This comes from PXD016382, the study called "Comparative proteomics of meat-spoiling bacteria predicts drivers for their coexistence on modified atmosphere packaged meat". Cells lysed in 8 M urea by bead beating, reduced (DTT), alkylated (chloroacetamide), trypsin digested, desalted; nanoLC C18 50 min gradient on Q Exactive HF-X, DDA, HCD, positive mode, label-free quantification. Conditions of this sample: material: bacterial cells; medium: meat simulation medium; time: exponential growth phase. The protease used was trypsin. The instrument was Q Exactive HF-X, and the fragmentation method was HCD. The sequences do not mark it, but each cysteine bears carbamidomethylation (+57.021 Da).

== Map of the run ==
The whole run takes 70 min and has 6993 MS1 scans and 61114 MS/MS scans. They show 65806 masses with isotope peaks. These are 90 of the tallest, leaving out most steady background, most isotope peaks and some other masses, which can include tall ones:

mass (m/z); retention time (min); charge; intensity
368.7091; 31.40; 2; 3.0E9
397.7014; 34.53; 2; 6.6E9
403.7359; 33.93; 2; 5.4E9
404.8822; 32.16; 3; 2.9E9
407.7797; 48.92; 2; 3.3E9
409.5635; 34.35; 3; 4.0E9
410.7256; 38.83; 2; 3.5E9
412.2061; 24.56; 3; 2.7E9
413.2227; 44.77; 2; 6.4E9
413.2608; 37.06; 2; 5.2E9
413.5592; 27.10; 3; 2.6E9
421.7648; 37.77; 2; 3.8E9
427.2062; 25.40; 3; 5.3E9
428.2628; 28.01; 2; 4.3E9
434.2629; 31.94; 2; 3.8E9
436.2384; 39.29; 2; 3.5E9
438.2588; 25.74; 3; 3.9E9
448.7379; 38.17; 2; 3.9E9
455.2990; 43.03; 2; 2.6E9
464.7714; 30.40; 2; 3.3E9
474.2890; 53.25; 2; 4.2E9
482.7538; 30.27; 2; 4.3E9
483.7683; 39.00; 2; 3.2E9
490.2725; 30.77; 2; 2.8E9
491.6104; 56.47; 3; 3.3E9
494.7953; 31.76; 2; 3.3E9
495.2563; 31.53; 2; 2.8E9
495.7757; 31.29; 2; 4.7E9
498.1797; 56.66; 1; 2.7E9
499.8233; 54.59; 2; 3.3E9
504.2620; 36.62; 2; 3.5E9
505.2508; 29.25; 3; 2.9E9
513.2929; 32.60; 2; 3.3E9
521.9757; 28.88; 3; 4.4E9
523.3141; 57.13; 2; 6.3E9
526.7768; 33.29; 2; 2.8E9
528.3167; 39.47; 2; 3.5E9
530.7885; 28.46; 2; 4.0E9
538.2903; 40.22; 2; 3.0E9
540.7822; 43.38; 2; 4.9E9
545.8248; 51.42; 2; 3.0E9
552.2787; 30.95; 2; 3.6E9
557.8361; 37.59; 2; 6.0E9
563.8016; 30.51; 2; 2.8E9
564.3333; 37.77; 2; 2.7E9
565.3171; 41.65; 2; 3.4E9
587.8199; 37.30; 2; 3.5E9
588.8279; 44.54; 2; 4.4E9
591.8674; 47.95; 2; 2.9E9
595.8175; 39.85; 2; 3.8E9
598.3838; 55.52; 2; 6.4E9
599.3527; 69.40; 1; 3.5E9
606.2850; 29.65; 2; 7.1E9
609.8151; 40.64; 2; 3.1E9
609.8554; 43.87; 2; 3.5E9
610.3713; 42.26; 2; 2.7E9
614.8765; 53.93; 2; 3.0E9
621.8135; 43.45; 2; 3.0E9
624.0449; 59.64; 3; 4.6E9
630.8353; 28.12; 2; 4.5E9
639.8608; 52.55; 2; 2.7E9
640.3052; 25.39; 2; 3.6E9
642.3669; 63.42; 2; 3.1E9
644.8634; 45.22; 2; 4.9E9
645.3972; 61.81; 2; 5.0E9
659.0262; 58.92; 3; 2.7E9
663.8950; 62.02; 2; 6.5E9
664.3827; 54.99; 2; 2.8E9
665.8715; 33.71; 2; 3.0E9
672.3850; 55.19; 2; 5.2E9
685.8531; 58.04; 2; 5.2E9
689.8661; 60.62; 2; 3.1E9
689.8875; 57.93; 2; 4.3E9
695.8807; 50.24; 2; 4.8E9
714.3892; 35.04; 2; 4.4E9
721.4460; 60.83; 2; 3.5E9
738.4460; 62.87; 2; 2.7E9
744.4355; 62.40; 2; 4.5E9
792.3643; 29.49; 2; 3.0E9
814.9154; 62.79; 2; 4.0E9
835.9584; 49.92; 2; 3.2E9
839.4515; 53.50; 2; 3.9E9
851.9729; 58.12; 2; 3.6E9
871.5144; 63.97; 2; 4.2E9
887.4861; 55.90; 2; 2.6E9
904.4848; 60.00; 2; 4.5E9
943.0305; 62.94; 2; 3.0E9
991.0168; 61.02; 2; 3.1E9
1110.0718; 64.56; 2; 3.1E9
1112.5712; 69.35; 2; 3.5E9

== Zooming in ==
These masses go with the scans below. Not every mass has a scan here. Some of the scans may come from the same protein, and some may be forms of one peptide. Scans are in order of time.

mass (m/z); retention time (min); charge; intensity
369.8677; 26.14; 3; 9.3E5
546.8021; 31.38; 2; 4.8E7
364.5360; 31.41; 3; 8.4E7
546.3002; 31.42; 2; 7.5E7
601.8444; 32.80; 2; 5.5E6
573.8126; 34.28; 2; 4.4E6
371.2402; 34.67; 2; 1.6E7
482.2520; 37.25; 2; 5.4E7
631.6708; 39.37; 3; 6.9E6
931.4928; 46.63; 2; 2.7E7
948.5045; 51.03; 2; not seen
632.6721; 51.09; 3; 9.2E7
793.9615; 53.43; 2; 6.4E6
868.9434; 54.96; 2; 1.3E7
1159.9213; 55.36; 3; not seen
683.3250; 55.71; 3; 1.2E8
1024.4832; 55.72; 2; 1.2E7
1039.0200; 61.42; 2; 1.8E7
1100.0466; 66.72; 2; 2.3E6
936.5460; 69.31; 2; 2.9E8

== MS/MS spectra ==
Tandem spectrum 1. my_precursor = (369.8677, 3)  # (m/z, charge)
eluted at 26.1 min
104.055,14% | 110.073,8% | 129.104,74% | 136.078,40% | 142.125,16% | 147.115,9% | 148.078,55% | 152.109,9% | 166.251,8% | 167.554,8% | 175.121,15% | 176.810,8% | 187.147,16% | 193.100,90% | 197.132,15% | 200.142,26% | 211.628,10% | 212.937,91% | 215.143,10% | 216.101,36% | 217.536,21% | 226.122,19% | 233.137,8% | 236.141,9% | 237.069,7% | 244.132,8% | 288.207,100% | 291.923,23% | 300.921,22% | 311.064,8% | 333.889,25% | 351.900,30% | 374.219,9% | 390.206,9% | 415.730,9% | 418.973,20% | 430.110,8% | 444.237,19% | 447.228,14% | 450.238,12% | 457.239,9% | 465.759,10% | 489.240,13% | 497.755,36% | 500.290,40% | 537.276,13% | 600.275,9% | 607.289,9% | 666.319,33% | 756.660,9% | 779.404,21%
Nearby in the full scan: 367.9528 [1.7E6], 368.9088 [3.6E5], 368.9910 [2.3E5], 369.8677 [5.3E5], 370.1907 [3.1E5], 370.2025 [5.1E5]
Matched peaks:
mz,ion
104.055,imm M
129.104,y1-H2O
147.115,y1
187.147,a2
197.132,b2-H2O
211.628,y3 2+
215.143,b2
390.206,y6 2+
447.228,y7 2+
489.240,y8-NH3 2+
497.755,y8 2+
537.276,y4
666.319,y5
779.404,y6
Sequences that fit:
1) LTNLEDM(+15.99)KK (confident)
Protein: pyridoxal kinase (thiD, A0A5F0MMD5)

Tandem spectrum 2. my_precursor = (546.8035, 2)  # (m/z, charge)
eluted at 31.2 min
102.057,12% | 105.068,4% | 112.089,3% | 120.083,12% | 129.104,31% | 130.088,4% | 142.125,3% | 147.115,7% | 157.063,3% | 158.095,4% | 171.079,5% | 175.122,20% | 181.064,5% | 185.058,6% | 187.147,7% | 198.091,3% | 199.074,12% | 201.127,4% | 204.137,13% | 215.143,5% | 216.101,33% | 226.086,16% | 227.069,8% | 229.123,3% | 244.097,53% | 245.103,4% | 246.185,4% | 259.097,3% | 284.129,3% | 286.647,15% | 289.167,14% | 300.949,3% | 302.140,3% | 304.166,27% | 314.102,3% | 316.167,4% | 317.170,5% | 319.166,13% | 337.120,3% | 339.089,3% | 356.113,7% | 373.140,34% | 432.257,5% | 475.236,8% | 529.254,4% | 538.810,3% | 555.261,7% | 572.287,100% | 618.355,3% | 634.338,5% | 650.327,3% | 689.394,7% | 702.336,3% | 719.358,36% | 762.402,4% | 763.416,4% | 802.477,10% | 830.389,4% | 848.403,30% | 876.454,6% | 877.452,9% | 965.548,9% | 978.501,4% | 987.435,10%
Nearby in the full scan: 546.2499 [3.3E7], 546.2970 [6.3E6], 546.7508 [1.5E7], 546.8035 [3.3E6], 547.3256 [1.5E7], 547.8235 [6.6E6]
Matched peaks:
mz,ion
102.057,imm E
129.104,y1-H2O
130.088,y1-NH3
147.115,y1
187.147,a2
215.143,b2
650.327,y5
763.416,y6
877.452,y7
978.501,y8
Sequences that fit:
1) LTNLEDMKK selected as M+1 (fairly confident)
Protein: pyridoxal kinase (thiD, A0A5F0MMD5)

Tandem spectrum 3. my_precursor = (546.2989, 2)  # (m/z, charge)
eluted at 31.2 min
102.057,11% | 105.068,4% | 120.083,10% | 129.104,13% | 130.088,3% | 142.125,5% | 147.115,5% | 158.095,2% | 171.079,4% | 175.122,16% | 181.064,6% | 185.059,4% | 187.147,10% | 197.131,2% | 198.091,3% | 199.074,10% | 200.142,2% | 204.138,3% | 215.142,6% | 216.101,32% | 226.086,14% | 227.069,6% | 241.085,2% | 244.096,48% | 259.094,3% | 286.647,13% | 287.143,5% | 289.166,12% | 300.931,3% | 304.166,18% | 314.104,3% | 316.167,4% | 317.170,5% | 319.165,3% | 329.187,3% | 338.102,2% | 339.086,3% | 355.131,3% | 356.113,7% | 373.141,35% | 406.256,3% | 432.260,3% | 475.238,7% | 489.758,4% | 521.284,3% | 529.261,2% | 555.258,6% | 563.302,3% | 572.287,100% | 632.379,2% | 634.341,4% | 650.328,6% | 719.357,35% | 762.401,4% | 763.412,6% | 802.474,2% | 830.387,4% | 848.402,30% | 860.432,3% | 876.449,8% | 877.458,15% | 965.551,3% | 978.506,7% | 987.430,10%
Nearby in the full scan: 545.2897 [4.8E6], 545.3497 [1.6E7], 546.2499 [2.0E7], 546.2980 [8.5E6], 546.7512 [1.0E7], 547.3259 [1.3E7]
Against scan 1, this peptide measures about 16.00 Da lighter. Shared peaks include scan 1's b2 and y1. Moved by the same mass, divided by the ion's charge: scan 1's y4 to 521.284, y5 to 650.328, y6 to 763.412, y8 2+ to 489.758.
Matched peaks:
mz,ion
102.057,imm E
129.104,y1-H2O
130.088,y1-NH3
147.115,y1
187.147,a2
197.131,b2-H2O
215.142,b2
329.187,b3
406.256,y3
489.758,y8 2+
521.284,y4
650.328,y5
763.412,y6
860.432,y7-NH3
877.458,y7
978.506,y8
Sequences that fit:
1) LTNLEDMKK (fairly confident)
Protein: pyridoxal kinase (thiD, A0A5F0MMD5)
Probably co-isolated: NEEFPGENR, charge 2, m/z 546.25; its peaks: y1 175.122, b2 244.096, y2 289.166, b3 373.141, y5 572.287, y6 719.357, y7 848.402

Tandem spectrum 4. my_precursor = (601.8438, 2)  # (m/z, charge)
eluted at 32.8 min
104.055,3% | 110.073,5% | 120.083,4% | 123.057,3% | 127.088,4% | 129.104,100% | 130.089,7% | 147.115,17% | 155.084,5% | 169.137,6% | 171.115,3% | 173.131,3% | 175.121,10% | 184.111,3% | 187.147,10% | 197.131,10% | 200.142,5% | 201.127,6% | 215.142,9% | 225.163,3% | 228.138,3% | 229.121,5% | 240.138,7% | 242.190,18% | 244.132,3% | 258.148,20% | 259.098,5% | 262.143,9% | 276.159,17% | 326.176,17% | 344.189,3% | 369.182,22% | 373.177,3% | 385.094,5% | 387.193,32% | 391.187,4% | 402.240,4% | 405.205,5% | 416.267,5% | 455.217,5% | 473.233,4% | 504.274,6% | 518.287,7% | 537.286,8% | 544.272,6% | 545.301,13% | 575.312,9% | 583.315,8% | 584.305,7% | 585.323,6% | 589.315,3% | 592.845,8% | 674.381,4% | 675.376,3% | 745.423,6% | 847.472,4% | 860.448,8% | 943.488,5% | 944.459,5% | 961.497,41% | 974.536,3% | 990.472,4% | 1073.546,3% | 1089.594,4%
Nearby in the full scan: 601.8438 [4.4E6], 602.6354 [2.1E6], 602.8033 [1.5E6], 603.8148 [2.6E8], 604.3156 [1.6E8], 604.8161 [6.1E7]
Matched peaks:
mz,ion
129.104,y1-H2O
130.089,y1-NH3
147.115,y1
225.163,b2-NH3
242.190,b2
244.132,y2-H2O
262.143,y2
373.177,y3-H2O
387.193,TDAV internal
391.187,y3
504.274,y4
545.301,y10 2+
575.312,y5
674.381,y6
745.423,y7
860.448,y8
943.488,y9-H2O
961.497,y9
1089.594,y10
Sequences that fit:
1) LKTDAVALEDK (confident)
Protein: Murein transglycosylase (CKN69_07065, A0A7Z8CYL9)

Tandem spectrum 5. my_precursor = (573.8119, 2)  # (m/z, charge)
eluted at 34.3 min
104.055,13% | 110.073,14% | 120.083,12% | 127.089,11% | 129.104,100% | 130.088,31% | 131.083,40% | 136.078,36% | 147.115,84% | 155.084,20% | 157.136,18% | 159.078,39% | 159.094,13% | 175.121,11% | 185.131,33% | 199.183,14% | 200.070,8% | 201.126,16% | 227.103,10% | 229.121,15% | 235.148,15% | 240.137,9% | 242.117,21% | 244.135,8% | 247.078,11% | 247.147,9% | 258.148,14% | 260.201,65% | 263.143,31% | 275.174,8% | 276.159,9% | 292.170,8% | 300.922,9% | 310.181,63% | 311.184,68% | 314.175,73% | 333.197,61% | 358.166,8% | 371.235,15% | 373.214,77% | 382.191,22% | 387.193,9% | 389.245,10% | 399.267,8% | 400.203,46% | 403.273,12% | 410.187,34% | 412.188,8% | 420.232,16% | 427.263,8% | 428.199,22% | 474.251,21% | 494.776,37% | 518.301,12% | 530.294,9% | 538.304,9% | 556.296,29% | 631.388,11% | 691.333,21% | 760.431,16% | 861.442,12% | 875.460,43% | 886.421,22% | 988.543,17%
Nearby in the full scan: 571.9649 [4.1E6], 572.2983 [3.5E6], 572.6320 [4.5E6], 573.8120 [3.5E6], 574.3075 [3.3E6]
Matched peaks:
mz,ion
129.104,y1-H2O
130.088,y1-NH3
131.083,a2
147.115,y1
159.078,b2
258.148,y2-NH3
275.174,y2
358.166,LDE internal
387.193,b4
403.273,y3
494.776,y8 2+
518.301,y4
530.294,y9 2+
631.388,y5
760.431,y6
875.460,y7
988.543,y8
Sequences that fit:
1) SALDELDKQK (confident)
Protein: Murein transglycosylase (CKN69_07065, A0A7Z8CYL9)

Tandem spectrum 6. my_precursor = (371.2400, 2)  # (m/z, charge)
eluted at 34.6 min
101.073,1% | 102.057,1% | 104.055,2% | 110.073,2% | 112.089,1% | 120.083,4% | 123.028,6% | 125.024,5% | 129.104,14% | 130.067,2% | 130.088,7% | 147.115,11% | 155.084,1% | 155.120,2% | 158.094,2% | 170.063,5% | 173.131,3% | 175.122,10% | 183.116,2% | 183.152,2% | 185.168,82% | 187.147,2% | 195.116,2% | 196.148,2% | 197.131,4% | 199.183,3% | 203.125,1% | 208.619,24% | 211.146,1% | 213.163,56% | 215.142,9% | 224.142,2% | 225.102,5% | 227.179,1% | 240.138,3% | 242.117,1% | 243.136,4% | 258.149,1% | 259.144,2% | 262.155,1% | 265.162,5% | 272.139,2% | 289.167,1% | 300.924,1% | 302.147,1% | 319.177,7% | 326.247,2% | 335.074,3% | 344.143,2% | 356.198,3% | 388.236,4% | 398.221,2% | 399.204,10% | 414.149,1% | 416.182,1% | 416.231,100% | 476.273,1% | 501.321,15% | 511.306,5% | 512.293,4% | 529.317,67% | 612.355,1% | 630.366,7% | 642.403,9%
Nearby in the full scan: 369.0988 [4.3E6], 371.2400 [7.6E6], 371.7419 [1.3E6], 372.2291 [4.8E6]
Matched peaks:
mz,ion
112.089,imm R-NH3
155.084,PG internal
158.094,y1-NH3
175.122,y1
183.152,LP-CO internal
185.168,a2
199.183,IL-CO internal
208.619,y4 2+
211.146,LP internal
213.163,b2
227.179,IL internal
242.117,PGS internal
262.155,y2
265.162,y5 2+
302.147,y3-NH3
319.177,y3
326.247,b3
398.221,y4-H2O
399.204,y4-NH3
416.231,y4
511.306,y5-H2O
512.293,y5-NH3
529.317,y5
642.403,y6
Sequences that fit:
1) VILPGSR (leaning)

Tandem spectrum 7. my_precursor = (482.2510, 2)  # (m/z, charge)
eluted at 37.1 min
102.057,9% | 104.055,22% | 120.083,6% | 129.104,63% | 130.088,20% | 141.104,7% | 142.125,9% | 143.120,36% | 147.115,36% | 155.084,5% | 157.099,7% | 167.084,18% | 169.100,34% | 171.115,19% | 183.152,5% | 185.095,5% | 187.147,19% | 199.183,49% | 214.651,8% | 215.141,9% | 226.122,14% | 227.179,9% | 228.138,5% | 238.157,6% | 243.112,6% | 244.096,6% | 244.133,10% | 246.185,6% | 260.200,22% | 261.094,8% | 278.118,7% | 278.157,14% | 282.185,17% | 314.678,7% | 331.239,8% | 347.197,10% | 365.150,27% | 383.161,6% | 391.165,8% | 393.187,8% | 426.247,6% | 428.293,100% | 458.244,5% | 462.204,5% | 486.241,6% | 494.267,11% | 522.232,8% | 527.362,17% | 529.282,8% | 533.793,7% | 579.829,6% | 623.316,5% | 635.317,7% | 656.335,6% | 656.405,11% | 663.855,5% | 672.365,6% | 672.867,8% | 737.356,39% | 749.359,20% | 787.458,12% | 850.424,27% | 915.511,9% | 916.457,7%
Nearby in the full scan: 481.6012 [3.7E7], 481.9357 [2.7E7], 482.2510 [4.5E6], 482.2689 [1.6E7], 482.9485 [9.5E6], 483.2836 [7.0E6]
Relative to scan 3, this peptide measures about 128.10 Da lighter. Shared peaks include that scan's b2 and y1. Moved by the same mass: that scan's y3 to 278.157 (y2 here), y4 to 393.187 (y3 here), y5 to 522.232 (y4 here), y6 to 635.317 (y5 here), y7 to 749.359 (y6 here).
Matched peaks:
mz,ion
102.057,imm E
104.055,imm M
129.104,y1-H2O
130.088,y1-NH3
147.115,y1
187.147,a2
215.141,b2
278.157,y2
393.187,y3
522.232,y4
635.317,y5
749.359,y6
Sequences that fit:
1) LTNLEDMK (confident)
Protein: pyridoxal kinase (thiD, A0A5F0MMD5)
Probably co-isolated: VADKNGAMEVPAIK, charge 3, m/z 481.60; its peaks: b2 171.115, y2 260.200, y3 331.239, y4 428.293, y5 527.362, y6 656.405, y9 915.511

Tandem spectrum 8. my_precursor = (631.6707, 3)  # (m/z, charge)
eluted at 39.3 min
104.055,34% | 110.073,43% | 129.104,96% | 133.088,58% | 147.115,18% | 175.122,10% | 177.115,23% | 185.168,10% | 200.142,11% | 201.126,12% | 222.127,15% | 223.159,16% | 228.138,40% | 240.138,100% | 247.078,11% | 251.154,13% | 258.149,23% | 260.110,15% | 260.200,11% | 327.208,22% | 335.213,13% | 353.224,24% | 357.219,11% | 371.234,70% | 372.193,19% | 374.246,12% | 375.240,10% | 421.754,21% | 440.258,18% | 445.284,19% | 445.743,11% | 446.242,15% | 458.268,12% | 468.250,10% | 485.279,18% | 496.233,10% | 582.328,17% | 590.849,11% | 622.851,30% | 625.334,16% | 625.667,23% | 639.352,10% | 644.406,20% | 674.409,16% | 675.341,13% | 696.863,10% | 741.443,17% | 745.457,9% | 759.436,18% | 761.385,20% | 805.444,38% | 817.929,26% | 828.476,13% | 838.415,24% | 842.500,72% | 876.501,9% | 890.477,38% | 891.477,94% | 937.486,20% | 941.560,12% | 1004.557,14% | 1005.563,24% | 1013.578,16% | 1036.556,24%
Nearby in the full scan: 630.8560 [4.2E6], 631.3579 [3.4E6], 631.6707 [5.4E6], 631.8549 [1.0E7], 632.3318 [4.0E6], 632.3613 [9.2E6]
Matched peaks: -
Sequences that fit: unassigned

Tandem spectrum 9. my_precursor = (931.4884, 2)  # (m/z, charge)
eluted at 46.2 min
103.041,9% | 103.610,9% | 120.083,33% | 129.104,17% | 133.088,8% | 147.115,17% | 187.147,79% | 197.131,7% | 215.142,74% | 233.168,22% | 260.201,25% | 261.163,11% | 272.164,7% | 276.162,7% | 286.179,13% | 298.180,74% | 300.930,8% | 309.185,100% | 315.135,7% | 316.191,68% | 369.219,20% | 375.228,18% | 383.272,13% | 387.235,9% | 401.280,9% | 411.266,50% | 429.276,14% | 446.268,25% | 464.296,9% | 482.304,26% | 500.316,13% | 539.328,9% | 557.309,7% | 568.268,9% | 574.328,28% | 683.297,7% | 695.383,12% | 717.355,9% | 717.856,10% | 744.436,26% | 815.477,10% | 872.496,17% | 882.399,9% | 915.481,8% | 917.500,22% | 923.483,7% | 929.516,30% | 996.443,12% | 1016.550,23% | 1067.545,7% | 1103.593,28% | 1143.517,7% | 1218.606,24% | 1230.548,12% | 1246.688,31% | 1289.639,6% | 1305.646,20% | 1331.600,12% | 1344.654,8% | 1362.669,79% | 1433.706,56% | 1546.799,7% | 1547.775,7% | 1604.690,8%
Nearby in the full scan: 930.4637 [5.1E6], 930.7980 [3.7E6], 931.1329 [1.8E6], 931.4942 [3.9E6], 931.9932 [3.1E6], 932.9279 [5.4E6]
Matched peaks:
mz,ion
129.104,y1-H2O
147.115,y1
187.147,a2
197.131,b2-H2O
215.142,b2
260.201,y2
286.179,TIA internal
298.180,b3-H2O
315.135,QAD internal
316.191,b3
375.228,y3
401.280,a4
411.266,b4-H2O
429.276,b4
446.268,y4
482.304,b5-H2O
500.316,b5
539.328,b6-H2O
574.328,y5
717.355,y16 2+
717.856,y16 2+ 13C
744.436,y7
815.477,y8
872.496,y9
929.516,y10
1016.550,y11
1103.593,y12
1218.606,y13
1305.646,y14
1344.654,y15-H2O
1362.669,y15
1433.706,y16
1546.799,y17
Sequences that fit:
1) TLTIAGSDSSGGAGIQADLK (confident)
Protein: pyridoxal kinase (thiD, A0A5F0MMD5)

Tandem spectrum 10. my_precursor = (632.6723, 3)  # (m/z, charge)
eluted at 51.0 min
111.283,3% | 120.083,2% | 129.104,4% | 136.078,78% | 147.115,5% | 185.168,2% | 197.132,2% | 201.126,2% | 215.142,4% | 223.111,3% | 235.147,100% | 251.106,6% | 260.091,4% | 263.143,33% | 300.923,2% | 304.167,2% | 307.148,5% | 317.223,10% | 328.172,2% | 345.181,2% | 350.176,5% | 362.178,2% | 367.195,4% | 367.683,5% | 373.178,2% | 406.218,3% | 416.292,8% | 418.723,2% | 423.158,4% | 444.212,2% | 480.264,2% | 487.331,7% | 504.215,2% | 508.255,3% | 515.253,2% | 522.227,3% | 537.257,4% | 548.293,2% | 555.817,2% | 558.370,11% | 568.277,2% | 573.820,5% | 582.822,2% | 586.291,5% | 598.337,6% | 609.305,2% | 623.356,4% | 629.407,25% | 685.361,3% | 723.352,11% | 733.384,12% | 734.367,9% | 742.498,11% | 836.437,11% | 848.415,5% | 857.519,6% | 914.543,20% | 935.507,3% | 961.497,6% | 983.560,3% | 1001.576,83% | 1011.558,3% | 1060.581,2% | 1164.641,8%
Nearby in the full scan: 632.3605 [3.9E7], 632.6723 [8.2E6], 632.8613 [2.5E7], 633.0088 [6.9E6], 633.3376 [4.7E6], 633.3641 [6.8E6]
Matched peaks:
mz,ion
129.104,y1-H2O
147.115,y1
307.148,y2
362.178,b6 2+
367.195,y6 2+
406.218,y3
418.723,b7 2+
480.264,b4
537.257,y4
609.305,b5
723.352,b6
733.384,y6
836.437,b7
848.415,y7
935.507,b8
961.497,y8
Sequences that fit:
1) THQLENIVIDPVMVCK (fairly confident)
Protein: pyridoxal kinase (thiD, A0A5F0MMD5)
Probably co-isolated: VYSGDIAAAVGLK, charge 2, m/z 632.36; its peaks: b2 263.143, y3 317.223, b3 350.176, y4 416.292, y5 487.331, b5 522.227, y6 558.370, y7 629.407, y9 857.519, y10 914.543, y11 1001.576, y12 1164.641

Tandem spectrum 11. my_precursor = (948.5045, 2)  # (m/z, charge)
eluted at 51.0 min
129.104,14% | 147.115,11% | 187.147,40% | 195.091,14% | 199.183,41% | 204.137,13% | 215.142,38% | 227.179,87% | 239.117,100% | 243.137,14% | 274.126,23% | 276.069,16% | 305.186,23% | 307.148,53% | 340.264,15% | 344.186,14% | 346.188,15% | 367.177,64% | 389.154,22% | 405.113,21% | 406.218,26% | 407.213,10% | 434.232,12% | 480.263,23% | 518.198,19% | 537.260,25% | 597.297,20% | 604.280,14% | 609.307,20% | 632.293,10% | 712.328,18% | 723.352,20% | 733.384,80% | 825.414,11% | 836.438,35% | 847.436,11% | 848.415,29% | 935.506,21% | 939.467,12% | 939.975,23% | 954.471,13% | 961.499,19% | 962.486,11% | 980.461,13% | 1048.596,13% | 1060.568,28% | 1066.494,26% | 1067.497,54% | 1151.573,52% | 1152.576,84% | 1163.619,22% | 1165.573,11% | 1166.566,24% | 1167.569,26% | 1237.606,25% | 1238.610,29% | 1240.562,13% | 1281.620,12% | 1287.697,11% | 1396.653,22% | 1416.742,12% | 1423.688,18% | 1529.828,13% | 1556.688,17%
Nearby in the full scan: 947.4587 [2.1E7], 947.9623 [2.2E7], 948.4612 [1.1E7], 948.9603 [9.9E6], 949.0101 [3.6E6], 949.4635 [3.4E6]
The same neutral mass as scan 10, at another charge and at about the same time. The peaks in common include scan 10's b8, y1, y2, y3, y4, y6, y7 and y8.
Matched peaks:
mz,ion
129.104,y1-H2O
147.115,y1
239.117,b2
243.137,LE internal
307.148,y2
367.177,b3
406.218,y3
480.263,b4
537.260,y4
609.307,b5
723.352,b6
733.384,y6
836.438,b7
848.415,y7
935.506,b8
961.499,y8
1048.596,b9
1060.568,y9
1163.619,b10
1287.697,y11
1416.742,y12
1529.828,y13
Sequences that fit:
1) THQLENIVIDPVMVCK (confident)
Protein: pyridoxal kinase (thiD, A0A5F0MMD5)
Probably co-isolated: TLEEGQAVSFEVEEGNR, charge 2, m/z 947.46; its peaks: b2 215.142, b3 344.186, y3 346.188, y5 604.280, y9 1066.494

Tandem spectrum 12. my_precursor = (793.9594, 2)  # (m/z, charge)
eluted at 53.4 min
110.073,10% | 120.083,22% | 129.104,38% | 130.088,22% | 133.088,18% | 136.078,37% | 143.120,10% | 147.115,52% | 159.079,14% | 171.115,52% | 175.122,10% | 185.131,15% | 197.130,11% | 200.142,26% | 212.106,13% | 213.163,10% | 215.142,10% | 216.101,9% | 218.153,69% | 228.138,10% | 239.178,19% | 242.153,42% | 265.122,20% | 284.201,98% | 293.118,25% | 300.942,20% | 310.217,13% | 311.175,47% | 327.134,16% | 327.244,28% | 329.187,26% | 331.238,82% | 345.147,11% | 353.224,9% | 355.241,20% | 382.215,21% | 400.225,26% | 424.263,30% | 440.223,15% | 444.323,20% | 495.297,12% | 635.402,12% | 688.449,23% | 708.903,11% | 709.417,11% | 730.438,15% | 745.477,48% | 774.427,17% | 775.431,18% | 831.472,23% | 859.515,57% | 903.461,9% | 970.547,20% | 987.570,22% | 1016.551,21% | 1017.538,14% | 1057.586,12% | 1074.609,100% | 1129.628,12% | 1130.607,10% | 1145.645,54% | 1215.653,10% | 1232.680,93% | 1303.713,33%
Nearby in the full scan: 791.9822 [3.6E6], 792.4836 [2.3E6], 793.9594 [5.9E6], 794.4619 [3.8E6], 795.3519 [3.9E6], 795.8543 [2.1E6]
Matched peaks:
mz,ion
120.083,imm F
129.104,y1-H2O
130.088,y1-NH3
143.120,a2
147.115,y1
159.079,AS internal
171.115,b2
185.131,LA internal
200.142,y2-H2O
216.101,SQ internal
218.153,y2
242.153,GLA internal
284.201,b3
327.244,a4
329.187,GLAS internal
331.238,y3
355.241,b4
424.263,b5-H2O
444.323,y4
495.297,b6-H2O
688.449,y6
708.903,y14 2+
745.477,y7
859.515,y8
970.547,y9-NH3
987.570,y9
1057.586,y10-NH3
1074.609,y10
1145.645,y11
1215.653,y12-NH3
1232.680,y12
1303.713,y13
Sequences that fit:
1) IGLASASQNGPFILAK (confident)
Protein: Beta-phosphoglucomutase (pgmB, A0A7Z8CZF0)
Probably co-isolated: ENTLILEDSINGIR, charge 2, m/z 793.93; its peaks: y1 175.122, b3 345.147, y8 903.461, y9 1016.551, y10 1129.628

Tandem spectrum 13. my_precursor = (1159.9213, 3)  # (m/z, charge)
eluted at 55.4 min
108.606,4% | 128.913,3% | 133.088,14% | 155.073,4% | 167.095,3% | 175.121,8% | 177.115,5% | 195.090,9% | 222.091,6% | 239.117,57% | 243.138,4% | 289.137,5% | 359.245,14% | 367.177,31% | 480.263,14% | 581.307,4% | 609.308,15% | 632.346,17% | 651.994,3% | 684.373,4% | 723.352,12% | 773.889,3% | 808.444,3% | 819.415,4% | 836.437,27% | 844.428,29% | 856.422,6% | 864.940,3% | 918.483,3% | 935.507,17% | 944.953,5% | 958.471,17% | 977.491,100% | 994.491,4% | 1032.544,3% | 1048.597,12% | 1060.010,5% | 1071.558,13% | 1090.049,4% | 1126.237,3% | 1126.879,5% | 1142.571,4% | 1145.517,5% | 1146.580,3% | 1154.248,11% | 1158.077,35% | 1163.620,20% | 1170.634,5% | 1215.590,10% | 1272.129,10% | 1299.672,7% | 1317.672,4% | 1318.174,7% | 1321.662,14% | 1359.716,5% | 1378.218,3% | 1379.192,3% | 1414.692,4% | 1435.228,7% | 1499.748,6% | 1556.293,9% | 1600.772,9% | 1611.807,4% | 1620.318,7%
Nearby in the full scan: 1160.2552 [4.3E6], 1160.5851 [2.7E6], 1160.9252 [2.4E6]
Relative to scan 10, the neutral mass is about 1581.75 Da heavier. Recurring here: scan 10's b4, b5, b6, b7 and b8. Shifted by that mass, divided by the ion's charge: that scan's y6 2+ to 1158.077 (y21 2+ here).
Matched peaks:
mz,ion
175.121,y1
239.117,b2
243.138,LE internal
289.137,CK internal
359.245,y3
367.177,b3
480.263,b4
609.308,b5
632.346,y6
723.352,b6
808.444,a7
819.415,b7-NH3
836.437,b7
844.428,y8
856.422,y16-NH3 2+
864.940,y16 2+
918.483,b8-NH3
935.507,b8
944.953,y17 2+
958.471,y9
994.491,y18 2+
1048.597,b9
1060.010,y19 2+
1071.558,y10
1090.049,b19 2+
1126.237,y30 3+
1154.248,p-NH3 3+
1158.077,y21 2+
1163.620,b10
1170.634,y11
1215.590,y22 2+
1272.129,y23 2+
1299.672,y12
1317.672,b23 2+
1318.174,b23 2+ 13C
1321.662,y24 2+
1414.692,y13
1435.228,y26 2+
1499.748,y27 2+
1556.293,y28 2+
1600.772,y15
1611.807,y29-NH3 2+
1620.318,y29 2+
Sequences that fit:
1) THQLENIVIDPVMVCKGEDEVLNPDSADALR (confident)
Protein: pyridoxal kinase (thiD, A0A5F0MMD5)

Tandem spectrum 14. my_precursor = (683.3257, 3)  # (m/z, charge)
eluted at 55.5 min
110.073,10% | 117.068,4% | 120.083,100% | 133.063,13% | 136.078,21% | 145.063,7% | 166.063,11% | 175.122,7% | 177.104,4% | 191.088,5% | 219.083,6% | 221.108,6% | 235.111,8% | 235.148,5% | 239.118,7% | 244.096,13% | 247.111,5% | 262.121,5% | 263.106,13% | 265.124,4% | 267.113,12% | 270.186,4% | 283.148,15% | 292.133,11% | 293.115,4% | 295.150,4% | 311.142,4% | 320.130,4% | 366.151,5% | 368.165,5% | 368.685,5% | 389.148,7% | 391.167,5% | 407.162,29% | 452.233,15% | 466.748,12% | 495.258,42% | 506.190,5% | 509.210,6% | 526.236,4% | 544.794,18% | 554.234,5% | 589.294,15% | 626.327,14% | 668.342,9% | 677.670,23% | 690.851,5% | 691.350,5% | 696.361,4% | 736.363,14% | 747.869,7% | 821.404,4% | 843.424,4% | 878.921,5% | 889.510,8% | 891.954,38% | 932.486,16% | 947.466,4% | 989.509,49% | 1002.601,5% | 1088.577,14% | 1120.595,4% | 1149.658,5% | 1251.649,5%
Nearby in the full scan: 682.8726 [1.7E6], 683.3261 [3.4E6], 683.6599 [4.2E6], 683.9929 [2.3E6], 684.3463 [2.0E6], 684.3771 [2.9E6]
Matched peaks:
mz,ion
110.073,imm H
117.068,a2
120.083,imm F
136.078,imm Y
145.063,b2
175.122,y1
235.111,FD-CO internal
244.096,NE internal
262.121,FN internal
263.106,FD internal
292.133,b3
295.150,y5 2+
320.130,GFD internal
368.685,y6 2+
389.148,b4-H2O
391.167,FNE internal
407.162,b4
452.233,y4
466.748,y8 2+
495.258,y9 2+
526.236,a5
544.794,y10 2+
554.234,b5
589.294,y5
626.327,y11 2+
690.851,y12 2+
691.350,y12 2+ 13C
736.363,y6
747.869,y13 2+
821.404,y14 2+
878.921,y15 2+
932.486,y8
989.509,y9
1088.577,y10
1251.649,y11
Sequences that fit:
1) SGFDFNEYVGPVFHGGYR (confident)
Protein: pyridoxal kinase (thiD, A0A5F0MMD5)

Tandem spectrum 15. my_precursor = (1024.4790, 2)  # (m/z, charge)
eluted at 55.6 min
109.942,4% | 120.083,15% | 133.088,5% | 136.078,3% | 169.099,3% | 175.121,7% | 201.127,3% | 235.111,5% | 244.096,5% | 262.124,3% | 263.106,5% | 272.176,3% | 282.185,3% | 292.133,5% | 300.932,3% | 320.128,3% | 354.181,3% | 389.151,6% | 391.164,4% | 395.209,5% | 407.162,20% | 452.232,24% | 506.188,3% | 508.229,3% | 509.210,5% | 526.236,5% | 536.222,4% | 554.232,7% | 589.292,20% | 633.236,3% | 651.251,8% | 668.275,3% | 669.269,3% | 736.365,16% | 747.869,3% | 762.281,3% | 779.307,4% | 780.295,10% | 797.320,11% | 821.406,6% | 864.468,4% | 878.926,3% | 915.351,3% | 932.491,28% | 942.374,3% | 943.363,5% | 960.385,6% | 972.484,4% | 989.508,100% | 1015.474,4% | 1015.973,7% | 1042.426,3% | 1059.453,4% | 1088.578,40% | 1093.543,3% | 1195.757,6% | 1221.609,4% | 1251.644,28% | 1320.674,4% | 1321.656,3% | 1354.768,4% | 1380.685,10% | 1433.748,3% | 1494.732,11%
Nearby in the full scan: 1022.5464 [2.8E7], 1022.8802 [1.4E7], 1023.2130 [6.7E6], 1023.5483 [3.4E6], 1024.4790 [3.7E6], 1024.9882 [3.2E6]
The same neutral mass as scan 14, in a different charge state and at about the same time. Shared peaks include scan 14's y6, y8, y9, y10, y11, y13 2+, y14 2+ and y15 2+.
Matched peaks:
mz,ion
120.083,imm F
136.078,imm Y
175.121,y1
235.111,FD-CO internal
244.096,NE internal
262.124,FN internal
263.106,FD internal
292.133,b3
320.128,GFD internal
389.151,b4-H2O
391.164,FNE internal
395.209,y3
407.162,b4
452.232,y4
526.236,a5
536.222,b5-H2O
554.232,b5
589.292,y5
651.251,b6-NH3
668.275,b6
736.365,y6
747.869,y13 2+
779.307,b7-H2O
780.295,b7-NH3
797.320,b7
821.406,y14 2+
878.926,y15 2+
932.491,y8
942.374,b8-H2O
943.363,b8-NH3
960.385,b8
972.484,y9-NH3
989.508,y9
1015.474,p-H2O 2+
1015.973,p-NH3 2+
1042.426,b9-NH3
1059.453,b9
1088.578,y10
1251.644,y11
1380.685,y12
1494.732,y13
Sequences that fit:
1) SGFDFNEYVGPVFHGGYR (confident)
Protein: pyridoxal kinase (thiD, A0A5F0MMD5)

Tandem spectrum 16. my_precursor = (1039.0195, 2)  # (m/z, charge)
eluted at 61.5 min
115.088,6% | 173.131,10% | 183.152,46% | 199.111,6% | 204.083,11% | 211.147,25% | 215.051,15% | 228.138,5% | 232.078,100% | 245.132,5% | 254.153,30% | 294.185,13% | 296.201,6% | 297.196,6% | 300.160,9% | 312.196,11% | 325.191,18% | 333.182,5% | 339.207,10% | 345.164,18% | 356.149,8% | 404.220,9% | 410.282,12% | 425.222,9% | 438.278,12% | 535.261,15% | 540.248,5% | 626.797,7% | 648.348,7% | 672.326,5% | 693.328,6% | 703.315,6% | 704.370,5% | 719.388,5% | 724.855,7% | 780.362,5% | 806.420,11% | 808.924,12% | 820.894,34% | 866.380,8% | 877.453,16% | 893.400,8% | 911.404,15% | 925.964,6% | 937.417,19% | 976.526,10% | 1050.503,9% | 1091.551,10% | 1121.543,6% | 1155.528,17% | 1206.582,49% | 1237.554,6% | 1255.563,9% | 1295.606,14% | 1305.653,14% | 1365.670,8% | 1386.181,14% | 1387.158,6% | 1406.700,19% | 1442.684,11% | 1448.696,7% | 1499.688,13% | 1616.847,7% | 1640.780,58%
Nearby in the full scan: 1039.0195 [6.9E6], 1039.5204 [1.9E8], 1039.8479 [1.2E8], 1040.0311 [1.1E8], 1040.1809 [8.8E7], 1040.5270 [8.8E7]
Matched peaks:
mz,ion
300.160,b3
1499.688,y13-H2O
Sequences that fit:
1) AIDLFYDGSEFTVLETEK (tentative)
Protein: pyridoxal kinase (thiD, A0A5F0MMD5), if the peptide is right

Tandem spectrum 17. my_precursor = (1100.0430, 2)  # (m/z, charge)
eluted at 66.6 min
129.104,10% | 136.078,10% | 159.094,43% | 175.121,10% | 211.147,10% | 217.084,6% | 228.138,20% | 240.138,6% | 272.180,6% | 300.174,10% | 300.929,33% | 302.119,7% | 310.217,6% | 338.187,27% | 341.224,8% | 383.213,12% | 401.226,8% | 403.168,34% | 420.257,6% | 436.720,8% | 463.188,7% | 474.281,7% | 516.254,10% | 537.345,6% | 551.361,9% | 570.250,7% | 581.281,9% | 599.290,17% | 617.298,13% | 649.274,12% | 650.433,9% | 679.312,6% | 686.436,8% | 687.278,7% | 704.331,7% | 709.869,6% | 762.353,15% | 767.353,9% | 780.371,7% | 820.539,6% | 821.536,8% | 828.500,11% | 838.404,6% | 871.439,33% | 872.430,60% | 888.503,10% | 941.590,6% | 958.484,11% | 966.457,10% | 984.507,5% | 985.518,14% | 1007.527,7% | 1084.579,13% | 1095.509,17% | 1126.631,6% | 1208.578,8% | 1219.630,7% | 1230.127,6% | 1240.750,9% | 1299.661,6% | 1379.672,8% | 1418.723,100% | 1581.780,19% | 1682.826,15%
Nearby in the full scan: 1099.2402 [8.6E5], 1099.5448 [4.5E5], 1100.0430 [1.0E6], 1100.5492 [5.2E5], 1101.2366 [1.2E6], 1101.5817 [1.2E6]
Matched peaks:
mz,ion
136.078,imm Y
159.094,imm W
175.121,y1
211.147,PL internal
217.084,b2
272.180,WL-CO internal
300.174,WL internal
302.119,DW internal
338.187,y2
383.213,WLT-H2O internal
401.226,WLT internal
403.168,b3
516.254,b4
581.281,y4
599.290,b5-H2O
617.298,b5
709.869,y11 2+
762.353,b6-H2O
767.353,y5
780.371,b6
838.404,y6
966.457,y7
1095.509,y8
1208.578,y9
1418.723,y11
1581.780,y12
1682.826,y13
Sequences that fit:
1) TDWLTYPLLEQAWQDYR selected as M+1 (confident)
Protein: Beta-phosphoglucomutase (pgmB, A0A7Z8CZF0)

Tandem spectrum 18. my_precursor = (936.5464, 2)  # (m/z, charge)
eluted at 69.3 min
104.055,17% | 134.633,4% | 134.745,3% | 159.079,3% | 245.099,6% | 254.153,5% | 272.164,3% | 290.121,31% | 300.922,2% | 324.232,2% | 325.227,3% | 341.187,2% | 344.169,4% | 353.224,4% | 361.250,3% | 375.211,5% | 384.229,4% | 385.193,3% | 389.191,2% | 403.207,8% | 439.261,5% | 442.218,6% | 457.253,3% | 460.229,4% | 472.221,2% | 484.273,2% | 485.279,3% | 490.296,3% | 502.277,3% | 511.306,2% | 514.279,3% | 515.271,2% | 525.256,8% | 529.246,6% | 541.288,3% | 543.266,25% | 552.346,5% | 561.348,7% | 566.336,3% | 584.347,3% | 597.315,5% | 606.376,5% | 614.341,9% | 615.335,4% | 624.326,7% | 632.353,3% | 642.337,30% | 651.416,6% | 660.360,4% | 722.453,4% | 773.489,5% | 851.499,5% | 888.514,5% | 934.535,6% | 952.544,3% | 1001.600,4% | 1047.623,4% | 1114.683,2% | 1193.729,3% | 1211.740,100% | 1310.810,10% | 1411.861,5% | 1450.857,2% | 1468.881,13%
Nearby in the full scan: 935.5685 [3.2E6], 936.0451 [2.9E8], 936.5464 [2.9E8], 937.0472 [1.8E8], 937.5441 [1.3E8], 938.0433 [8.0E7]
Matched peaks:
mz,ion
104.055,imm M
159.079,b2
254.153,LGT-H2O internal
272.164,LGT internal
290.121,b3
324.232,PII internal
361.250,y3
375.211,a4
385.193,b4-H2O
403.207,b4
439.261,PIID internal
442.218,b5-H2O
460.229,b5
490.296,y4
543.266,b6-H2O
552.346,PIIDL internal
606.376,y11 2+
642.337,b7-H2O
651.416,PIIDLV internal
773.489,y7
888.514,y8
1001.600,y9
1114.683,y10
1193.729,y11-H2O
1211.740,y11
1310.810,y12
1411.861,y13
1468.881,y14
Sequences that fit:
1) TGMLGTVPIIDLVAETIK selected as M+1 (confident)
Protein: pyridoxal kinase (thiD, A0A5F0MMD5)

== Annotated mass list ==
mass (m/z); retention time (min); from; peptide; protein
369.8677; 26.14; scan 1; LTNLEDM(+15.99)KK; thiD
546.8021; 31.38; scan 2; LTNLEDMKK selected as M+1; thiD
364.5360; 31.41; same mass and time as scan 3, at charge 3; LTNLEDMKK; thiD
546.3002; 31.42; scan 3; LTNLEDMKK; thiD
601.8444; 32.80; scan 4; LKTDAVALEDK; Murein transglycosylase (A0A7Z8CYL9)
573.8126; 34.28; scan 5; SALDELDKQK; Murein transglycosylase (A0A7Z8CYL9)
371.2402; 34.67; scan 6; VILPGSR (uncertain); -
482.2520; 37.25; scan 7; LTNLEDMK; thiD
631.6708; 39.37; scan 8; unknown; -
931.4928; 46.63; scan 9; TLTIAGSDSSGGAGIQADLK; thiD
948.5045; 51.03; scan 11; THQLENIVIDPVMVCK; thiD
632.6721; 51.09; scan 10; THQLENIVIDPVMVCK; thiD
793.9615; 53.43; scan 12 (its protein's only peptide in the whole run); IGLASASQNGPFILAK; pgmB (rests on one peptide)
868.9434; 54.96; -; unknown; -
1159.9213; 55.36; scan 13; THQLENIVIDPVMVCKGEDEVLNPDSADALR; thiD
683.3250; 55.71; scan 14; SGFDFNEYVGPVFHGGYR; thiD
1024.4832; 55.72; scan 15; SGFDFNEYVGPVFHGGYR; thiD
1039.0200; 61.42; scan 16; AIDLFYDGSEFTVLETEK (uncertain); thiD, if the peptide is right
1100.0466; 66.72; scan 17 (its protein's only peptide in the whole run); TDWLTYPLLEQAWQDYR selected as M+1; pgmB (rests on one peptide)
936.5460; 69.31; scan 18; TGMLGTVPIIDLVAETIK selected as M+1; thiD

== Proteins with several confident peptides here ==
- Scans 1, 2, 3, 7, 9, 10, 11, 13, 14, 15 and 18: 7 peptides of pyridoxal kinase (thiD, A0A5F0MMD5). These scans cover residues 7-26, 81-129, 155-163 and 250-267 of its 274 residues. Scan 16 may belong here too.
- Scans 4 and 5: 2 peptides of Murein transglycosylase (CKN69_07065, A0A7Z8CYL9). These scans cover residues 154-164 and 191-200 of its 353 residues.
- Scans 12 and 17: 2 peptides of Beta-phosphoglucomutase (pgmB, A0A7Z8CZF0). These scans cover residues 110-125 and 204-220 of its 223 residues.